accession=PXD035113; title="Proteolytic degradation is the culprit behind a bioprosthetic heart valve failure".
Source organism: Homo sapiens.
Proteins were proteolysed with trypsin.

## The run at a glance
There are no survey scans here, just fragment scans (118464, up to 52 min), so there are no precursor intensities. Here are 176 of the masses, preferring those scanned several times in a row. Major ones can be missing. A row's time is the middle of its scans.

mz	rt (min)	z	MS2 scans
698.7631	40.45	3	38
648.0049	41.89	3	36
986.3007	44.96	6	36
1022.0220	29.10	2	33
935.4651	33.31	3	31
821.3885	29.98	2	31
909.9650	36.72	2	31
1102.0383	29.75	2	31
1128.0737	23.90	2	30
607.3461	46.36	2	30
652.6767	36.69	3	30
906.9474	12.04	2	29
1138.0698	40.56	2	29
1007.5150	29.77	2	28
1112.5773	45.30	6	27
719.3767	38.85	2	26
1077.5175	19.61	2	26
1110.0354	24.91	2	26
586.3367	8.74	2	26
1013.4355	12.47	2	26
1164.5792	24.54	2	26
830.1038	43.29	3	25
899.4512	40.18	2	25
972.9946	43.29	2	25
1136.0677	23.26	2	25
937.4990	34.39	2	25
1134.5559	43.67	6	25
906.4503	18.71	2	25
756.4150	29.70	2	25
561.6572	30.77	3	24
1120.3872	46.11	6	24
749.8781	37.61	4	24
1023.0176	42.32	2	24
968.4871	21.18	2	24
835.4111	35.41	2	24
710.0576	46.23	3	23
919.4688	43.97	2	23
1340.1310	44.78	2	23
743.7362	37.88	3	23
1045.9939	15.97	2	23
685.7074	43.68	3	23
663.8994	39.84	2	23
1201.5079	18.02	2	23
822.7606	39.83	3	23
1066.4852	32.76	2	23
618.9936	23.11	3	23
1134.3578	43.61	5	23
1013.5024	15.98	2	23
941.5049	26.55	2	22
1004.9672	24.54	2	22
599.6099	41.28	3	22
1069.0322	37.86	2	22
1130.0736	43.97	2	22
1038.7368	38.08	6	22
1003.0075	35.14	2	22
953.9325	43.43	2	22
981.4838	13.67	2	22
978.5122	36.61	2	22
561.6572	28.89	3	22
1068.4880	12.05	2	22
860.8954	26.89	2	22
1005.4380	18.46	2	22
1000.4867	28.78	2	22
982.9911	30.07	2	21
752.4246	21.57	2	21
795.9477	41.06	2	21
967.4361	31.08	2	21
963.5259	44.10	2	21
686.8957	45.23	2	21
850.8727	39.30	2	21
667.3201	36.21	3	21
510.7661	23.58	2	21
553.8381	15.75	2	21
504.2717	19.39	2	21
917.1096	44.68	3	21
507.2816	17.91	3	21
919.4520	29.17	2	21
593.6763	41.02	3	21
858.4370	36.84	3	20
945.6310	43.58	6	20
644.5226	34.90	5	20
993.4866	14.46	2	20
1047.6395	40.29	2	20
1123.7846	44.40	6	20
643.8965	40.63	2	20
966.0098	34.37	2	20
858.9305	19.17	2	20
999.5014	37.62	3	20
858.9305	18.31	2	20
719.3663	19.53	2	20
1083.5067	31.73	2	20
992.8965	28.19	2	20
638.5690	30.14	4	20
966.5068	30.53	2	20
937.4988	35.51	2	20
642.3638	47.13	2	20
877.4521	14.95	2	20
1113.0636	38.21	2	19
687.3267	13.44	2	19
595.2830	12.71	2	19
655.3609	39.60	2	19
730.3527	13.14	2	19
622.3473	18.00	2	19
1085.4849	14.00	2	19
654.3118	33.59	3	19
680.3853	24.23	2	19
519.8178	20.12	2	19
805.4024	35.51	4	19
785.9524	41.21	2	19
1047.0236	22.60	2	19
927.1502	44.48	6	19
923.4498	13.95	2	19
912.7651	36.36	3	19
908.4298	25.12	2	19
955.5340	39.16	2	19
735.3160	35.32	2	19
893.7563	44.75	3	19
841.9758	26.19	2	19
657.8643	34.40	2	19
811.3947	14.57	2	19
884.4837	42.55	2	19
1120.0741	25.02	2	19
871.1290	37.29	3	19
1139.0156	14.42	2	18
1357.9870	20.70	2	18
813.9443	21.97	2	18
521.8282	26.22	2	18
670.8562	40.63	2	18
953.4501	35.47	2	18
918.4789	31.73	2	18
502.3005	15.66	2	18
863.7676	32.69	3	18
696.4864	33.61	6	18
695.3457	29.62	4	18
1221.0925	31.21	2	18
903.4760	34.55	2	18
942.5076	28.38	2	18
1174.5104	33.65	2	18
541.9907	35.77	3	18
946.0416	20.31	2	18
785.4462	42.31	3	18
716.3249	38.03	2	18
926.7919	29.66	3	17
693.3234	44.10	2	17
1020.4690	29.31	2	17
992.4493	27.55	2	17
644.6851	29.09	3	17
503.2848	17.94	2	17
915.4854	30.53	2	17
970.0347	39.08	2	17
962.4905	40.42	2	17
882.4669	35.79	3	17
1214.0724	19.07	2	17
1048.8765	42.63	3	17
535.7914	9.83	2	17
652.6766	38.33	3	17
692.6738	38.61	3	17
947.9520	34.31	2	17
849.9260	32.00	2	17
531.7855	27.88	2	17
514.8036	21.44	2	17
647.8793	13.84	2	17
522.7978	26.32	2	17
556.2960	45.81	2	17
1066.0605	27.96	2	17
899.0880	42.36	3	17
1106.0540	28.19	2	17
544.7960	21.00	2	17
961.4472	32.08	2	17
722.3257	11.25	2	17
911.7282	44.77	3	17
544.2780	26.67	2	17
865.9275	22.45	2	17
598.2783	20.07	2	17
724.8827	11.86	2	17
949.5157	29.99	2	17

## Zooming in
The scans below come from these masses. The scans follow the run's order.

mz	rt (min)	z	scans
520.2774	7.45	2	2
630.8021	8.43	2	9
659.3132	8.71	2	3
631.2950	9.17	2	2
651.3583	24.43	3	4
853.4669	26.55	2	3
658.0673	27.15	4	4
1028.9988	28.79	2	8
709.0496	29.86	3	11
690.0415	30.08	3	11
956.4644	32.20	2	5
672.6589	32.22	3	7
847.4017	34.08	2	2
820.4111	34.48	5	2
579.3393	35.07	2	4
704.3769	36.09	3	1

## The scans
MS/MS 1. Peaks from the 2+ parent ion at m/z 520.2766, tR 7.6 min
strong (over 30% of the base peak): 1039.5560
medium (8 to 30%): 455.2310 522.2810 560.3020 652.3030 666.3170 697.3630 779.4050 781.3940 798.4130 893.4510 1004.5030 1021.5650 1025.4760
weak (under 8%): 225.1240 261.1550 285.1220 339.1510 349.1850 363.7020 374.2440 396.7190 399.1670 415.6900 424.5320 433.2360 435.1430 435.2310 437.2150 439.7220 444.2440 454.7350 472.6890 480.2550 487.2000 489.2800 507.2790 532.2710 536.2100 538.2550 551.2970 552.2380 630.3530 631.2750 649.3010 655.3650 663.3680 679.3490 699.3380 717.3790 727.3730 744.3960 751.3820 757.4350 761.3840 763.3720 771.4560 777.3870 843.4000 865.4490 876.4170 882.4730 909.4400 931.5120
Assignment: LQTHADLNK
Confidence: 90%
Also possible: none
Fragment matches: b2-NH3 = 225.1240; y2 = 261.1550; y6²⁺ = 349.1850; y3 = 374.2440; internal HADL = 437.2150; y8-H2O²⁺ = 454.7350; y8-NH3²⁺ = 455.2310; b4 = 480.2550; b5 = 551.2970; y5 = 560.3020; b6-NH3 = 649.3010; b6 = 666.3170; y6-H2O = 679.3490; y6 = 697.3630; b7-H2O = 761.3840; b7 = 779.4050; y7-NH3 = 781.3940; y7 = 798.4130; a8 = 865.4490; b8-NH3 = 876.4170; b8 = 893.4510; y8-NH3 = 909.4400; parent = 1039.5560

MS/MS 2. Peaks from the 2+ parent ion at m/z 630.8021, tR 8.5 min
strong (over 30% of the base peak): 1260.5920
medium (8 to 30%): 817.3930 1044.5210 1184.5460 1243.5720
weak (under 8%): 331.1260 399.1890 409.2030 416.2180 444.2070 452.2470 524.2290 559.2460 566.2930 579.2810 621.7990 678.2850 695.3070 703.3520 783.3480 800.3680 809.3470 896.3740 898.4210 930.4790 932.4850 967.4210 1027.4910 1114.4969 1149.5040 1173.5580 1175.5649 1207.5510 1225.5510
Assignment: SENINHNSAFK
Confidence: 99%
Also possible: none
Fragment matches: b3 = 331.1260; y7²⁺ = 409.2030; b4 = 444.2070; y4 = 452.2470; y5 = 566.2930; parent-H2O²⁺ = 621.7990; b6-NH3 = 678.2850; b6 = 695.3070; y6 = 703.3520; y7-NH3 = 800.3680; b7 = 809.3470; y7 = 817.3930; b8 = 896.3740; y8 = 930.4790; b9 = 967.4210; y9-NH3 = 1027.4910; y9 = 1044.5210; b10 = 1114.4969; y10 = 1173.5580; parent = 1260.5920

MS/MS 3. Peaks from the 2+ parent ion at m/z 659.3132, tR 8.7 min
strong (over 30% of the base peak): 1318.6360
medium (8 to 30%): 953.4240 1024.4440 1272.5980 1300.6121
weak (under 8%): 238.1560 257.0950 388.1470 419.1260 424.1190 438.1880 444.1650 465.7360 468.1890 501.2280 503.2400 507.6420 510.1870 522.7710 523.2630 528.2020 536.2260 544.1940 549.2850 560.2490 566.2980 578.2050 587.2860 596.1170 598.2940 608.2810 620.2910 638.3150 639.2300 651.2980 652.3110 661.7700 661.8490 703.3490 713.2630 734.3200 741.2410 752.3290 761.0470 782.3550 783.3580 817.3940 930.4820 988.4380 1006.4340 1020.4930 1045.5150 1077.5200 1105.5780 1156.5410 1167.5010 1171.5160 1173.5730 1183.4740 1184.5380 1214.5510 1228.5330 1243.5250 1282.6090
Relative to scan 2, the neutral mass is about 57.02 Da heavier. Shared peaks include scan 2's y5, y6, y7, y8 and y10. Shifted by that mass: scan 2's b3 to 388.1470, b4 to 501.2280, b6 to 752.3290, b9 to 1024.4440, b10 to 1171.5160.
Assignment: [+57.0215]-SENINHNSAFK
Confidence: 85%
Also possible: none
Fragment matches: b3 = 388.1470; y8²⁺ = 465.7360; b4 = 501.2280; y9²⁺ = 522.7710; y5 = 566.2980; y10²⁺ = 587.2860; y6 = 703.3490; b6-H2O = 734.3200; b6 = 752.3290; y7 = 817.3940; y8 = 930.4820; b8 = 953.4240; b9-H2O = 1006.4340; b9 = 1024.4440; y10-NH3 = 1156.5410; b10 = 1171.5160; y10 = 1173.5730

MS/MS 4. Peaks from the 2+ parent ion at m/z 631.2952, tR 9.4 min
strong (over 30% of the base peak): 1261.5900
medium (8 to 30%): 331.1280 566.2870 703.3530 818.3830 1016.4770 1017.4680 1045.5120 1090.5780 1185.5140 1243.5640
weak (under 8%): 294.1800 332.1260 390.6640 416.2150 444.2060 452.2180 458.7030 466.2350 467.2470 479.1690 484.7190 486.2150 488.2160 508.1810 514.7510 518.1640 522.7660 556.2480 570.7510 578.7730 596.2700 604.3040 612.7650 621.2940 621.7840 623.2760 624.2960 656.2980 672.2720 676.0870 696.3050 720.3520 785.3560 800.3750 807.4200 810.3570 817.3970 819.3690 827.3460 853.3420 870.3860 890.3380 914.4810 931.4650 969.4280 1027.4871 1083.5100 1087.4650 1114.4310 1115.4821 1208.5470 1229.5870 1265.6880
Against scan 2, the neutral mass is about 0.99 Da heavier. Recurring here: scan 2's b3, b4, y5 and y6. Moved by the same mass: scan 2's b6 to 696.3050, b10 to 1115.4821, y7 to 818.3830, y8 to 931.4650, y9 to 1045.5120.
Assignment: SENIN[+0.9840]HNSAFK
Confidence: 99%
Also possible: none
Fragment matches: y2 = 294.1800; b3 = 331.1280; a4 = 416.2150; b4 = 444.2060; y8²⁺ = 466.2350; y9-NH3²⁺ = 514.7510; y5 = 566.2870; y10-H2O²⁺ = 578.7730; b6 = 696.3050; y6 = 703.3530; y7-H2O = 800.3750; y7 = 818.3830; y8 = 931.4650; y9-H2O = 1027.4871; y9 = 1045.5120; b10 = 1115.4821; parent = 1261.5900

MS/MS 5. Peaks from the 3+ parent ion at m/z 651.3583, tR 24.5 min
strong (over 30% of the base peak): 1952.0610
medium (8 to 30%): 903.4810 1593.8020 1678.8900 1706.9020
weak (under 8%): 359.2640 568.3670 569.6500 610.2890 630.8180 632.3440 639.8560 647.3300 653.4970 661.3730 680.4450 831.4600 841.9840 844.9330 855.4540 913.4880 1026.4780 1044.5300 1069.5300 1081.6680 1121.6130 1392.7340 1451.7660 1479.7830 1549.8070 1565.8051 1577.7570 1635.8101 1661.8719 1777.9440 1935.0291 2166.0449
Assignment: RPLSLLYYDRDSNIVK
Confidence: 90%
Also possible: none
Fragment matches: y3 = 359.2640; b6 = 680.4450; y7 = 831.4600; b14-H2O²⁺ = 844.9330; b15²⁺ = 903.4810; b9 = 1121.6130; b11 = 1392.7340; a12 = 1451.7660; b12 = 1479.7830; a13 = 1565.8051; b13 = 1593.8020; a14 = 1678.8900; b14 = 1706.9020; y15-H2O = 1777.9440; parent = 1952.0610

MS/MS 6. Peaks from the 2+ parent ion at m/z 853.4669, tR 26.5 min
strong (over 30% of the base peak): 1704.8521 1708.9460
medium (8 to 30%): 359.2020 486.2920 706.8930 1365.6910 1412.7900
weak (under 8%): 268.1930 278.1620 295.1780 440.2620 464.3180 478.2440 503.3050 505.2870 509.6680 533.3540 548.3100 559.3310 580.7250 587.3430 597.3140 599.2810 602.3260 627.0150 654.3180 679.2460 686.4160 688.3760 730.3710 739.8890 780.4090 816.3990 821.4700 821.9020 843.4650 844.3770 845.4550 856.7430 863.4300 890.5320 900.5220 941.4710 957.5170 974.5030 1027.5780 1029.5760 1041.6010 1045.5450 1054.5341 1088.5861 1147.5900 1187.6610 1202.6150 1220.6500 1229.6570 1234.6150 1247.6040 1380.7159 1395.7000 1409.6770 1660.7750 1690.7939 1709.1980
Assignment: M[+15.9949]KALVEQGFTVPEIK
Confidence: 90%
Also possible: none
Fragment matches: y4 = 486.2920; b5 = 559.3310; y6 = 686.4160; b6 = 688.3760; y13-H2O²⁺ = 706.8930; b14²⁺ = 780.4090; parent-CH4SO²⁺ = 821.4700; y10 = 1147.5900; b11-H2O = 1202.6150; b11 = 1220.6500; y11-NH3 = 1229.6570; y13-H2O = 1412.7900

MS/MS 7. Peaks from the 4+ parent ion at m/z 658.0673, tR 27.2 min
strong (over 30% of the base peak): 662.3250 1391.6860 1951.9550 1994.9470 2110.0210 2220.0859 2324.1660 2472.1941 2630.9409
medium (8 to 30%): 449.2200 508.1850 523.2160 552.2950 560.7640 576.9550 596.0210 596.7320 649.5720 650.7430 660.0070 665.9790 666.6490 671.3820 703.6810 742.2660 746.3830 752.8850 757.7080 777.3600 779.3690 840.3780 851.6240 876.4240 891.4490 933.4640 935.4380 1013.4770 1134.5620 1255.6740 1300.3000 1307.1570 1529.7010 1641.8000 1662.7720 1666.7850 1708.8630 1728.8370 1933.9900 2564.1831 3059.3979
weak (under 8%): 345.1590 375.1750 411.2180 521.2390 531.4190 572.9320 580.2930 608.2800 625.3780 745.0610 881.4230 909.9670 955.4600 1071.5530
Assignment: GTFSQLSELHC[+57.0215]DKLHVDPENFR
Confidence: 90%
Also possible: none
Fragment matches: b5 = 521.2390; y5 = 662.3250; y16³⁺ = 665.9790; y17³⁺ = 703.6810; y6 = 777.3600; y7 = 876.4240; y14-H2O²⁺ = 881.4230; y8 = 1013.4770; y12 = 1529.7010; y13 = 1666.7850; y18-NH3 = 2220.0859

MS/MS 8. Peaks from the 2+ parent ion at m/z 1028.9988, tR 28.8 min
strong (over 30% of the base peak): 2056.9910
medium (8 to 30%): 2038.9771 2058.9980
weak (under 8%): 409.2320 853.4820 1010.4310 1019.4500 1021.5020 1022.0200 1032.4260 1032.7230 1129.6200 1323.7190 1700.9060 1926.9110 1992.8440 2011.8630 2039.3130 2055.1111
Assignment: [+57.0215]-EPQDTYHYLPFSLPHR
Confidence: 30%
Also possible: EPQDTYH[+57.0215]YLPFSLPHR (prob. 5%)
Fragment matches (top candidate): y3 = 409.2320; y7 = 853.4820; y9 = 1129.6200; parent = 2056.9910

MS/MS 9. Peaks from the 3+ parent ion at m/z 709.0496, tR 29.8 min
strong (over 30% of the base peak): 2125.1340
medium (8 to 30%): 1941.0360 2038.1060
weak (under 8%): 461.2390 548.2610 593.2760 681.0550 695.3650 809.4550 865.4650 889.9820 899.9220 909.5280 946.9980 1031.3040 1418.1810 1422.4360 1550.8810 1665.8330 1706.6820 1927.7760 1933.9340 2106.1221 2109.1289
Assignment: SPYIDKITH[+57.0215]YNYLILSK
Confidence: 15%
Also possible: SPYIDK[+57.0215]ITHYNYLILSK (prob. 15%); SPYID[+57.0215]KITHYNYLILSK (prob. 5%)
Fragment matches (top candidate): b4 = 461.2390; b13 = 1665.8330; y15 = 1941.0360; y16 = 2038.1060; parent = 2125.1340

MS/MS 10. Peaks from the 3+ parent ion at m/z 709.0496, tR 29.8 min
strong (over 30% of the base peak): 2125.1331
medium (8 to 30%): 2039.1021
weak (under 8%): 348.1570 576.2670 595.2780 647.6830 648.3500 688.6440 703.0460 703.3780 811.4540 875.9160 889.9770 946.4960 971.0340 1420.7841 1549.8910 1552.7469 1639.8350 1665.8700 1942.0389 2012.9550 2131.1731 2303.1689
Assignment: SPYIDKITH[+57.0215]YNYLILSK
Confidence: 20%
Also possible: SPYIDK[+57.0215]ITHYNYLILSK (prob. 15%)
Fragment matches (top candidate): b3 = 348.1570; b5 = 576.2670; parent-H2O³⁺ = 703.0460; parent-NH3³⁺ = 703.3780; b14²⁺ = 889.9770; b15²⁺ = 946.4960; y15²⁺ = 971.0340; y12 = 1549.8910; b12 = 1552.7469; parent = 2125.1331

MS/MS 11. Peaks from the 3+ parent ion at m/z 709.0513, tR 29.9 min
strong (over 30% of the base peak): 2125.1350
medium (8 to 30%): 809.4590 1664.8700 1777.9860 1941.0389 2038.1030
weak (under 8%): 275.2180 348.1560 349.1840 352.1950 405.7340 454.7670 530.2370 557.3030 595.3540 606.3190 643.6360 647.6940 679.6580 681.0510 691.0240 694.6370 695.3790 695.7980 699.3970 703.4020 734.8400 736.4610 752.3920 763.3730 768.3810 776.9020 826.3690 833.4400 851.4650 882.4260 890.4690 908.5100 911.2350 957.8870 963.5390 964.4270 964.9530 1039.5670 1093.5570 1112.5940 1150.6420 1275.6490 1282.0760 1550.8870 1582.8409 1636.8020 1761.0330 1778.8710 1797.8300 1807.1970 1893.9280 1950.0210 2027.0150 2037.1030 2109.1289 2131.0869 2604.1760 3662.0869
Assignment: SPYIDK[+57.0215]ITHYNYLILSK
Confidence: 40%
Also possible: SPYID[+57.0215]KITHYNYLILSK (prob. 15%); SPYIDKITH[+57.0215]YNYLILSK (prob. 5%)
Fragment matches (top candidate): b3 = 348.1560; y6 = 736.4610; b9 = 1112.5940; y9 = 1150.6420; b10 = 1275.6490; y13 = 1664.8700; y14 = 1777.9860; y15 = 1941.0389; y16 = 2038.1030; parent = 2125.1350

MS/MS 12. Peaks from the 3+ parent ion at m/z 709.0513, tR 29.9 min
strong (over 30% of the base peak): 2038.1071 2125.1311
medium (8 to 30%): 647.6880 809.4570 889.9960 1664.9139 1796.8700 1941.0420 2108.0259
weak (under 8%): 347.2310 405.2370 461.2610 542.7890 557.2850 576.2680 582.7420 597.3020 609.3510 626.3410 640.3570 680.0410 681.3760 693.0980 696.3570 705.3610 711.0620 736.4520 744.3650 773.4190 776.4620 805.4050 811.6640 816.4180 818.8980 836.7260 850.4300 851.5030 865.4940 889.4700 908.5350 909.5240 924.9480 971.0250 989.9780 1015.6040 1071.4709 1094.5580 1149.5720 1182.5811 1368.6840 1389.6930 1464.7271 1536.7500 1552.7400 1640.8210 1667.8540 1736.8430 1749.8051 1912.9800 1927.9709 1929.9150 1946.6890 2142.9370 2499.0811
Assignment: SPYIDK[+57.0215]ITHYNYLILSK
Confidence: 70%
Also possible: none
Fragment matches: y3 = 347.2310; b5 = 576.2680; y10²⁺ = 626.3410; y15³⁺ = 647.6880; y16³⁺ = 680.0410; y6 = 736.4520; b6-NH3 = 744.3650; y15²⁺ = 971.0250; b9-H2O = 1094.5580; b11 = 1389.6930; b12 = 1552.7400; y13 = 1664.9139; y15 = 1941.0420; y16 = 2038.1071; parent = 2125.1311

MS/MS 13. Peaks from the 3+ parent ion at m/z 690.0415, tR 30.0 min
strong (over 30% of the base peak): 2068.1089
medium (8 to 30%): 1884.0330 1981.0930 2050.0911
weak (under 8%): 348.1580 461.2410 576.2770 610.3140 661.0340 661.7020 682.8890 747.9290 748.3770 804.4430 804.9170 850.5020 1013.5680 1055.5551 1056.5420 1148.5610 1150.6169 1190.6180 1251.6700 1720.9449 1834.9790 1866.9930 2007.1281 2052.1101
Assignment: SPYIDKITHYNYLILSK
Confidence: 99%
Also possible: none
Fragment matches: b3 = 348.1580; b4 = 461.2410; b5 = 576.2770; y16³⁺ = 661.0340; y11²⁺ = 682.8890; b12²⁺ = 748.3770; y13²⁺ = 804.4430; b13²⁺ = 804.9170; y7 = 850.5020; y8 = 1013.5680; b9 = 1055.5551; y9 = 1150.6169; y10 = 1251.6700; y14 = 1720.9449; b15 = 1834.9790; y15-NH3 = 1866.9930; y15 = 1884.0330; y16 = 1981.0930; parent = 2068.1089

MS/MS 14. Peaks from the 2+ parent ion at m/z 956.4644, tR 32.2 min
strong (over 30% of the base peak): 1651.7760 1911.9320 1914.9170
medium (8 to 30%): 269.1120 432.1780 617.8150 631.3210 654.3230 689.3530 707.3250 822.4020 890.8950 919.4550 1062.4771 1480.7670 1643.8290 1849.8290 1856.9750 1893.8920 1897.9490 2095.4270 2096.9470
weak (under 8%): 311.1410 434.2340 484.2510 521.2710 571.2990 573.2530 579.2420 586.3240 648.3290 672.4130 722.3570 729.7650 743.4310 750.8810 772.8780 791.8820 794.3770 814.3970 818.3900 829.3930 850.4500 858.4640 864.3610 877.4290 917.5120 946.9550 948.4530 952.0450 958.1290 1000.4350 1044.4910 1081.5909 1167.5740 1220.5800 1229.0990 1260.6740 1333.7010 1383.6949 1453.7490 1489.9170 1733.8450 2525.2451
Assignment: YKPFSQVPTGEVFYYS
Confidence: 75%
Also possible: none
Fragment matches: y2 = 269.1120; y3 = 432.1780; y4 = 579.2420; b11²⁺ = 617.8150; b14²⁺ = 822.4020; b7 = 850.4500; y7 = 864.3610; y9 = 1062.4771; b12 = 1333.7010; b13 = 1480.7670; b14 = 1643.8290; parent = 1911.9320

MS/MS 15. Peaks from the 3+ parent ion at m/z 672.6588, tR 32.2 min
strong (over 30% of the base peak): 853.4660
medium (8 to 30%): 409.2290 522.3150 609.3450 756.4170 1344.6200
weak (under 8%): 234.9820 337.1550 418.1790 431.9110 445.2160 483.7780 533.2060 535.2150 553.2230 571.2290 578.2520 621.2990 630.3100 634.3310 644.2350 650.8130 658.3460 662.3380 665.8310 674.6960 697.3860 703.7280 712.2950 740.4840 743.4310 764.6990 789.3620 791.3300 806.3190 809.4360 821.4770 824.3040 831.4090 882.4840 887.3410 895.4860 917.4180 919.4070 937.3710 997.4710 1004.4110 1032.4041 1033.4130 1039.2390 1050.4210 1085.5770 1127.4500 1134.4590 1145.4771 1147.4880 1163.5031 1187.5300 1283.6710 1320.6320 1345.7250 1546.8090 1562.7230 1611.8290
Assignment: EPQDTYH[+15.9949]YLPFSLPHR
Confidence: 70%
Also possible: none
Fragment matches: b3-H2O = 337.1550; y3 = 409.2290; y8²⁺ = 483.7780; y4 = 522.3150; b5-H2O = 553.2230; b5 = 571.2290; y5 = 609.3450; y6 = 756.4170; y13²⁺ = 831.4090; y7 = 853.4660; b7 = 887.3410; b8-H2O = 1032.4041; b8 = 1050.4210; b9-H2O = 1145.4771; b9 = 1163.5031; y12 = 1546.8090

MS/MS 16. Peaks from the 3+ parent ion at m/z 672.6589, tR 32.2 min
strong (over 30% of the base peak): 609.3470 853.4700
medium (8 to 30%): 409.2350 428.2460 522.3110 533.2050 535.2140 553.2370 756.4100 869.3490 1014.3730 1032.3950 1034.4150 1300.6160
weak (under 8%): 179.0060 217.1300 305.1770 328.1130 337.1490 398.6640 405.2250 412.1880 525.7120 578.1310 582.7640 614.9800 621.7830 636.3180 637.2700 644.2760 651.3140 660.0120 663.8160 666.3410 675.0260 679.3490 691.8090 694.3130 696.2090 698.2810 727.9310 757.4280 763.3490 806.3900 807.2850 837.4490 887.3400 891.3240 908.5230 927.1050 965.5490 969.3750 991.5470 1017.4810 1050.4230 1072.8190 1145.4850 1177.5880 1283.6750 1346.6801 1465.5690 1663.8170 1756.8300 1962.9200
Assignment: EPQDTYH[+15.9949]YLPFSLPHR
Confidence: 25%
Also possible: EP[+15.9949]QDTYHYLPFSLPHR (prob. 10%)
Fragment matches (top candidate): y5²⁺ = 305.1770; b3-H2O = 337.1490; y3 = 409.2350; y4 = 522.3110; b8²⁺ = 525.7120; y5 = 609.3470; b10-H2O²⁺ = 621.7830; y6 = 756.4100; y7 = 853.4700; b7-H2O = 869.3490; b7 = 887.3400; b8-H2O = 1032.3950; b8 = 1050.4230; b9-H2O = 1145.4850

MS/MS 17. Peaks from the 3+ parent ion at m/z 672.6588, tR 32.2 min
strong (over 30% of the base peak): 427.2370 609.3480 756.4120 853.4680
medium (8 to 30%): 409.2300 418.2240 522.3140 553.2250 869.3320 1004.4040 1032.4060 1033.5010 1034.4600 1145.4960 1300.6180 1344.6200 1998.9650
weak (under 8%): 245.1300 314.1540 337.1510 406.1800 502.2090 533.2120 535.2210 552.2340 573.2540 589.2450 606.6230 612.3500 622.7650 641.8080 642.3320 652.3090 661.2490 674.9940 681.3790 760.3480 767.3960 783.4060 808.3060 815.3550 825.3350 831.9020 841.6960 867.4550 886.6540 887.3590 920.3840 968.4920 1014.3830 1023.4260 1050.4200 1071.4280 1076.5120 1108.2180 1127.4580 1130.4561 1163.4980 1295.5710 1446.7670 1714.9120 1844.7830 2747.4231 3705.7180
Assignment: EPQDTYH[+15.9949]YLPFSLPHR
Confidence: 40%
Also possible: none
Fragment matches: internal PF = 245.1300; b3-H2O = 337.1510; y3 = 409.2300; y7²⁺ = 427.2370; y4 = 522.3140; b5-H2O = 553.2250; b9-H2O²⁺ = 573.2540; y5 = 609.3480; y6 = 756.4120; y7 = 853.4680; b7 = 887.3590; b8-H2O = 1032.4060; b8 = 1050.4200; b9-H2O = 1145.4960; b9 = 1163.4980

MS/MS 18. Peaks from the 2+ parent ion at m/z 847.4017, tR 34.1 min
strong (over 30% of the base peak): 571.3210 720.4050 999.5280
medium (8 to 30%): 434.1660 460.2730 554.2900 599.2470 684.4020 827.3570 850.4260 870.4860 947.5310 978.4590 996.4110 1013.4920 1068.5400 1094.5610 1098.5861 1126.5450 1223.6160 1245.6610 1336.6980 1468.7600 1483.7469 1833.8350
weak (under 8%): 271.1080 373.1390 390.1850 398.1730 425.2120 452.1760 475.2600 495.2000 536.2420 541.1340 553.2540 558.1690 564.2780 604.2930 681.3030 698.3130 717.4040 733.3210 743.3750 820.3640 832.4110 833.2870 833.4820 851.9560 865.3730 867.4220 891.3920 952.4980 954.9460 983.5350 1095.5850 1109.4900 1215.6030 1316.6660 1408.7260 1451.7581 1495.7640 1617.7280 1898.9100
Assignment: NSSC[+57.0215]FVEWIPNNVK
Confidence: 90%
Also possible: none
Fragment matches: b3-H2O = 271.1080; internal PNNV = 425.2120; y5-NH3 = 554.2900; y5 = 571.3210; y6 = 684.4020; y7 = 870.4860; y8 = 999.5280; y9 = 1098.5861; y10 = 1245.6610

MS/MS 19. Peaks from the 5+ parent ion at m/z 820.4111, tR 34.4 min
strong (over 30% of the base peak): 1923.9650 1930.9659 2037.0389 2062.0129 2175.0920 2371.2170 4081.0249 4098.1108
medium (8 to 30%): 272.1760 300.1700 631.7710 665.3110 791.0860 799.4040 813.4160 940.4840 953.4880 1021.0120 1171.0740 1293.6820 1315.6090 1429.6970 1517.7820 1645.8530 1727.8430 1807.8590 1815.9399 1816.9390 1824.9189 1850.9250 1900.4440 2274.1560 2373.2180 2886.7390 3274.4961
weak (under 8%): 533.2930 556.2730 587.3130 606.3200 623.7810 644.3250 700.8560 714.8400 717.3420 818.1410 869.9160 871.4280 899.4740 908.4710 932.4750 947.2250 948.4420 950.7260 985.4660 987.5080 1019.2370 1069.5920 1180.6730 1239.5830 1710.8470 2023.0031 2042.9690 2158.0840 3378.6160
Assignment: WLVGEM[+15.9949]HCQKIACVLPVLMDGIQSHPQKPFYTVGEK
Confidence: 75%
Also possible: WLVGEMH[+15.9949]CQKIACVLPVLMDGIQSHPQKPFYTVGEK (prob. 10%)
Fragment matches (top candidate): a2 = 272.1760; b2 = 300.1700; y5 = 533.2930; y17³⁺ = 644.3250; y21³⁺ = 791.0860; y16-H2O²⁺ = 899.4740; y16²⁺ = 908.4710; y8 = 940.4840; b17-H2O²⁺ = 953.4880; y11 = 1293.6820; y13 = 1517.7820; y14 = 1645.8530; b15 = 1727.8430; b16-NH3 = 1807.8590; y16 = 1815.9399; y16 isotope = 1816.9390; b16 = 1824.9189; b17 = 1923.9650; y17 = 1930.9659; b18 = 2037.0389; y18 = 2062.0129; y19-NH3 = 2158.0840; y19 = 2175.0920; y20 = 2274.1560; y21 = 2371.2170

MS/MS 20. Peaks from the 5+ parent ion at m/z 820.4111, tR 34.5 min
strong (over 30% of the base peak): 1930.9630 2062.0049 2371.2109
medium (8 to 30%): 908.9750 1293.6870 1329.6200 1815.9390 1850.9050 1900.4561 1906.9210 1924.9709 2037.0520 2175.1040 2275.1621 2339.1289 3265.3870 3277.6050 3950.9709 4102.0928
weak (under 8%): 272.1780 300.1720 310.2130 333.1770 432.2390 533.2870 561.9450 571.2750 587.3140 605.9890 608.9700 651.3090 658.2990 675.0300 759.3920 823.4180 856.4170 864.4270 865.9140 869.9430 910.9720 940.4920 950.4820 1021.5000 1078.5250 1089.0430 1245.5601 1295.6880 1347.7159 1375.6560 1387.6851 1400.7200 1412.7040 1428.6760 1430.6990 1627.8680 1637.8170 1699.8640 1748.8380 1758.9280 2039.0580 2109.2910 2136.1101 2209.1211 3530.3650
Assignment: WLVGEM[+15.9949]HCQKIACVLPVLMDGIQSHPQKPFYTVGEK
Confidence: 75%
Also possible: WLVGEMH[+15.9949]CQKIACVLPVLMDGIQSHPQKPFYTVGEK (prob. 10%)
Fragment matches (top candidate): a2 = 272.1780; b2 = 300.1720; internal VLP = 310.2130; y3 = 333.1770; y4 = 432.2390; y5 = 533.2870; y16³⁺ = 605.9890; b16³⁺ = 608.9700; y13²⁺ = 759.3920; y14²⁺ = 823.4180; b15²⁺ = 864.4270; y8 = 940.4920; y11 = 1293.6870; b12 = 1412.7040; y31-NH3²⁺ = 1748.8380; y15 = 1758.9280; y16 = 1815.9390; b17-NH3 = 1906.9210; y17 = 1930.9630; b18 = 2037.0520; y18 = 2062.0049; y19 = 2175.1040; y21 = 2371.2109

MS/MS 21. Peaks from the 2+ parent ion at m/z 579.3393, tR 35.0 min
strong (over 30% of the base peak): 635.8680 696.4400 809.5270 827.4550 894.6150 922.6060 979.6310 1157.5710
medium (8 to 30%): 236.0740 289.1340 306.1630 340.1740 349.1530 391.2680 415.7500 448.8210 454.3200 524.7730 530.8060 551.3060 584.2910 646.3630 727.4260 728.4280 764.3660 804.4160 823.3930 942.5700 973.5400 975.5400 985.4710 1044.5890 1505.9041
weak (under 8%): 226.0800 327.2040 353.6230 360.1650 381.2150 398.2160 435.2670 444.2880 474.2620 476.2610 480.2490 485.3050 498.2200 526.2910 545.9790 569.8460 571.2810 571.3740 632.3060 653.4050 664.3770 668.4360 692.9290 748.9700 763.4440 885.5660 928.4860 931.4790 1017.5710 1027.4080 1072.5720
Assignment: IALRLELLGC[+57.0215]
Confidence: 99%
Also possible: none
Fragment matches: y2 = 236.0740; y3 = 349.1530; b4 = 454.3200; b6 = 696.4400; b7 = 809.5270; a8 = 894.6150; b8 = 922.6060; y8 = 973.5400; b9 = 979.6310; y9 = 1044.5890

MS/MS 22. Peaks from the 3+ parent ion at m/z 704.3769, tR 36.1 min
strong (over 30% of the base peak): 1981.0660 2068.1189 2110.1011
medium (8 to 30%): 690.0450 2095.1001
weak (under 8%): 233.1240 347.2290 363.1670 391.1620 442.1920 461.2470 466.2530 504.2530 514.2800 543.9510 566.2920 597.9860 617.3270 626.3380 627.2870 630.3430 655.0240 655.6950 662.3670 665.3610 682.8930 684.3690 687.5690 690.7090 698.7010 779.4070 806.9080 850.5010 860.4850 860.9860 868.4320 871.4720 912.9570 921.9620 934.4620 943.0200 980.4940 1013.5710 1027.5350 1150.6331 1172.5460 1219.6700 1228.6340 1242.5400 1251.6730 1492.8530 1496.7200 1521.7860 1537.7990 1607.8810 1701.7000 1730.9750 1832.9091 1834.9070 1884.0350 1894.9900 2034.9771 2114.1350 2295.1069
Relative to scan 13, the neutral mass is about 43.01 Da heavier. Shared peaks include scan 13's y7, y8, y9, y10, y11²⁺, y15 and y16. Moved by the same mass: that scan's b3 to 391.1620, b4 to 504.2530.
Assignment: [+43.0058]-SPYIDKITHYNYLILSK
Confidence: 85%
Also possible: none
Fragment matches: y3 = 347.2290; a3 = 363.1670; b3 = 391.1620; b4 = 504.2530; y10-H2O²⁺ = 617.3270; y10²⁺ = 626.3380; y11²⁺ = 682.8930; parent-NH3³⁺ = 698.7010; y7 = 850.5010; y14²⁺ = 860.9860; y8 = 1013.5710; y9 = 1150.6331; y10 = 1251.6730; y12 = 1492.8530; y13 = 1607.8810; y15 = 1884.0350; y16 = 1981.0660

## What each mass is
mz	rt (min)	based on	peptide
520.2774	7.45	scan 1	LQTHADLNK
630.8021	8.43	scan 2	SENINHNSAFK
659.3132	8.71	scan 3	[+57.0215]-SENINHNSAFK
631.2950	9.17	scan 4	SENIN[+0.9840]HNSAFK
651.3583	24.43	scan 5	RPLSLLYYDRDSNIVK
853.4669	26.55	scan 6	M[+15.9949]KALVEQGFTVPEIK
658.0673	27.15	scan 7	GTFSQLSELHC[+57.0215]DKLHVDPENFR
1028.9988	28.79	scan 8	[+57.0215]-EPQDTYHYLPFSLPHR (only a guess)
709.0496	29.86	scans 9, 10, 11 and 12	SPYIDK[+57.0215]ITHYNYLILSK (uncertain)
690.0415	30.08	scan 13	SPYIDKITHYNYLILSK
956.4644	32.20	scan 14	YKPFSQVPTGEVFYYS (uncertain)
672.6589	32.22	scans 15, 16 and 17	EPQDTYH[+15.9949]YLPFSLPHR (uncertain)
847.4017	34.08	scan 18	NSSC[+57.0215]FVEWIPNNVK
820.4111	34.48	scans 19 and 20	WLVGEM[+15.9949]HCQKIACVLPVLMDGIQSHPQKPFYTVGEK (site uncertain)
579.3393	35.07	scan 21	IALRLELLGC[+57.0215]
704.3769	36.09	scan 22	[+43.0058]-SPYIDKITHYNYLILSK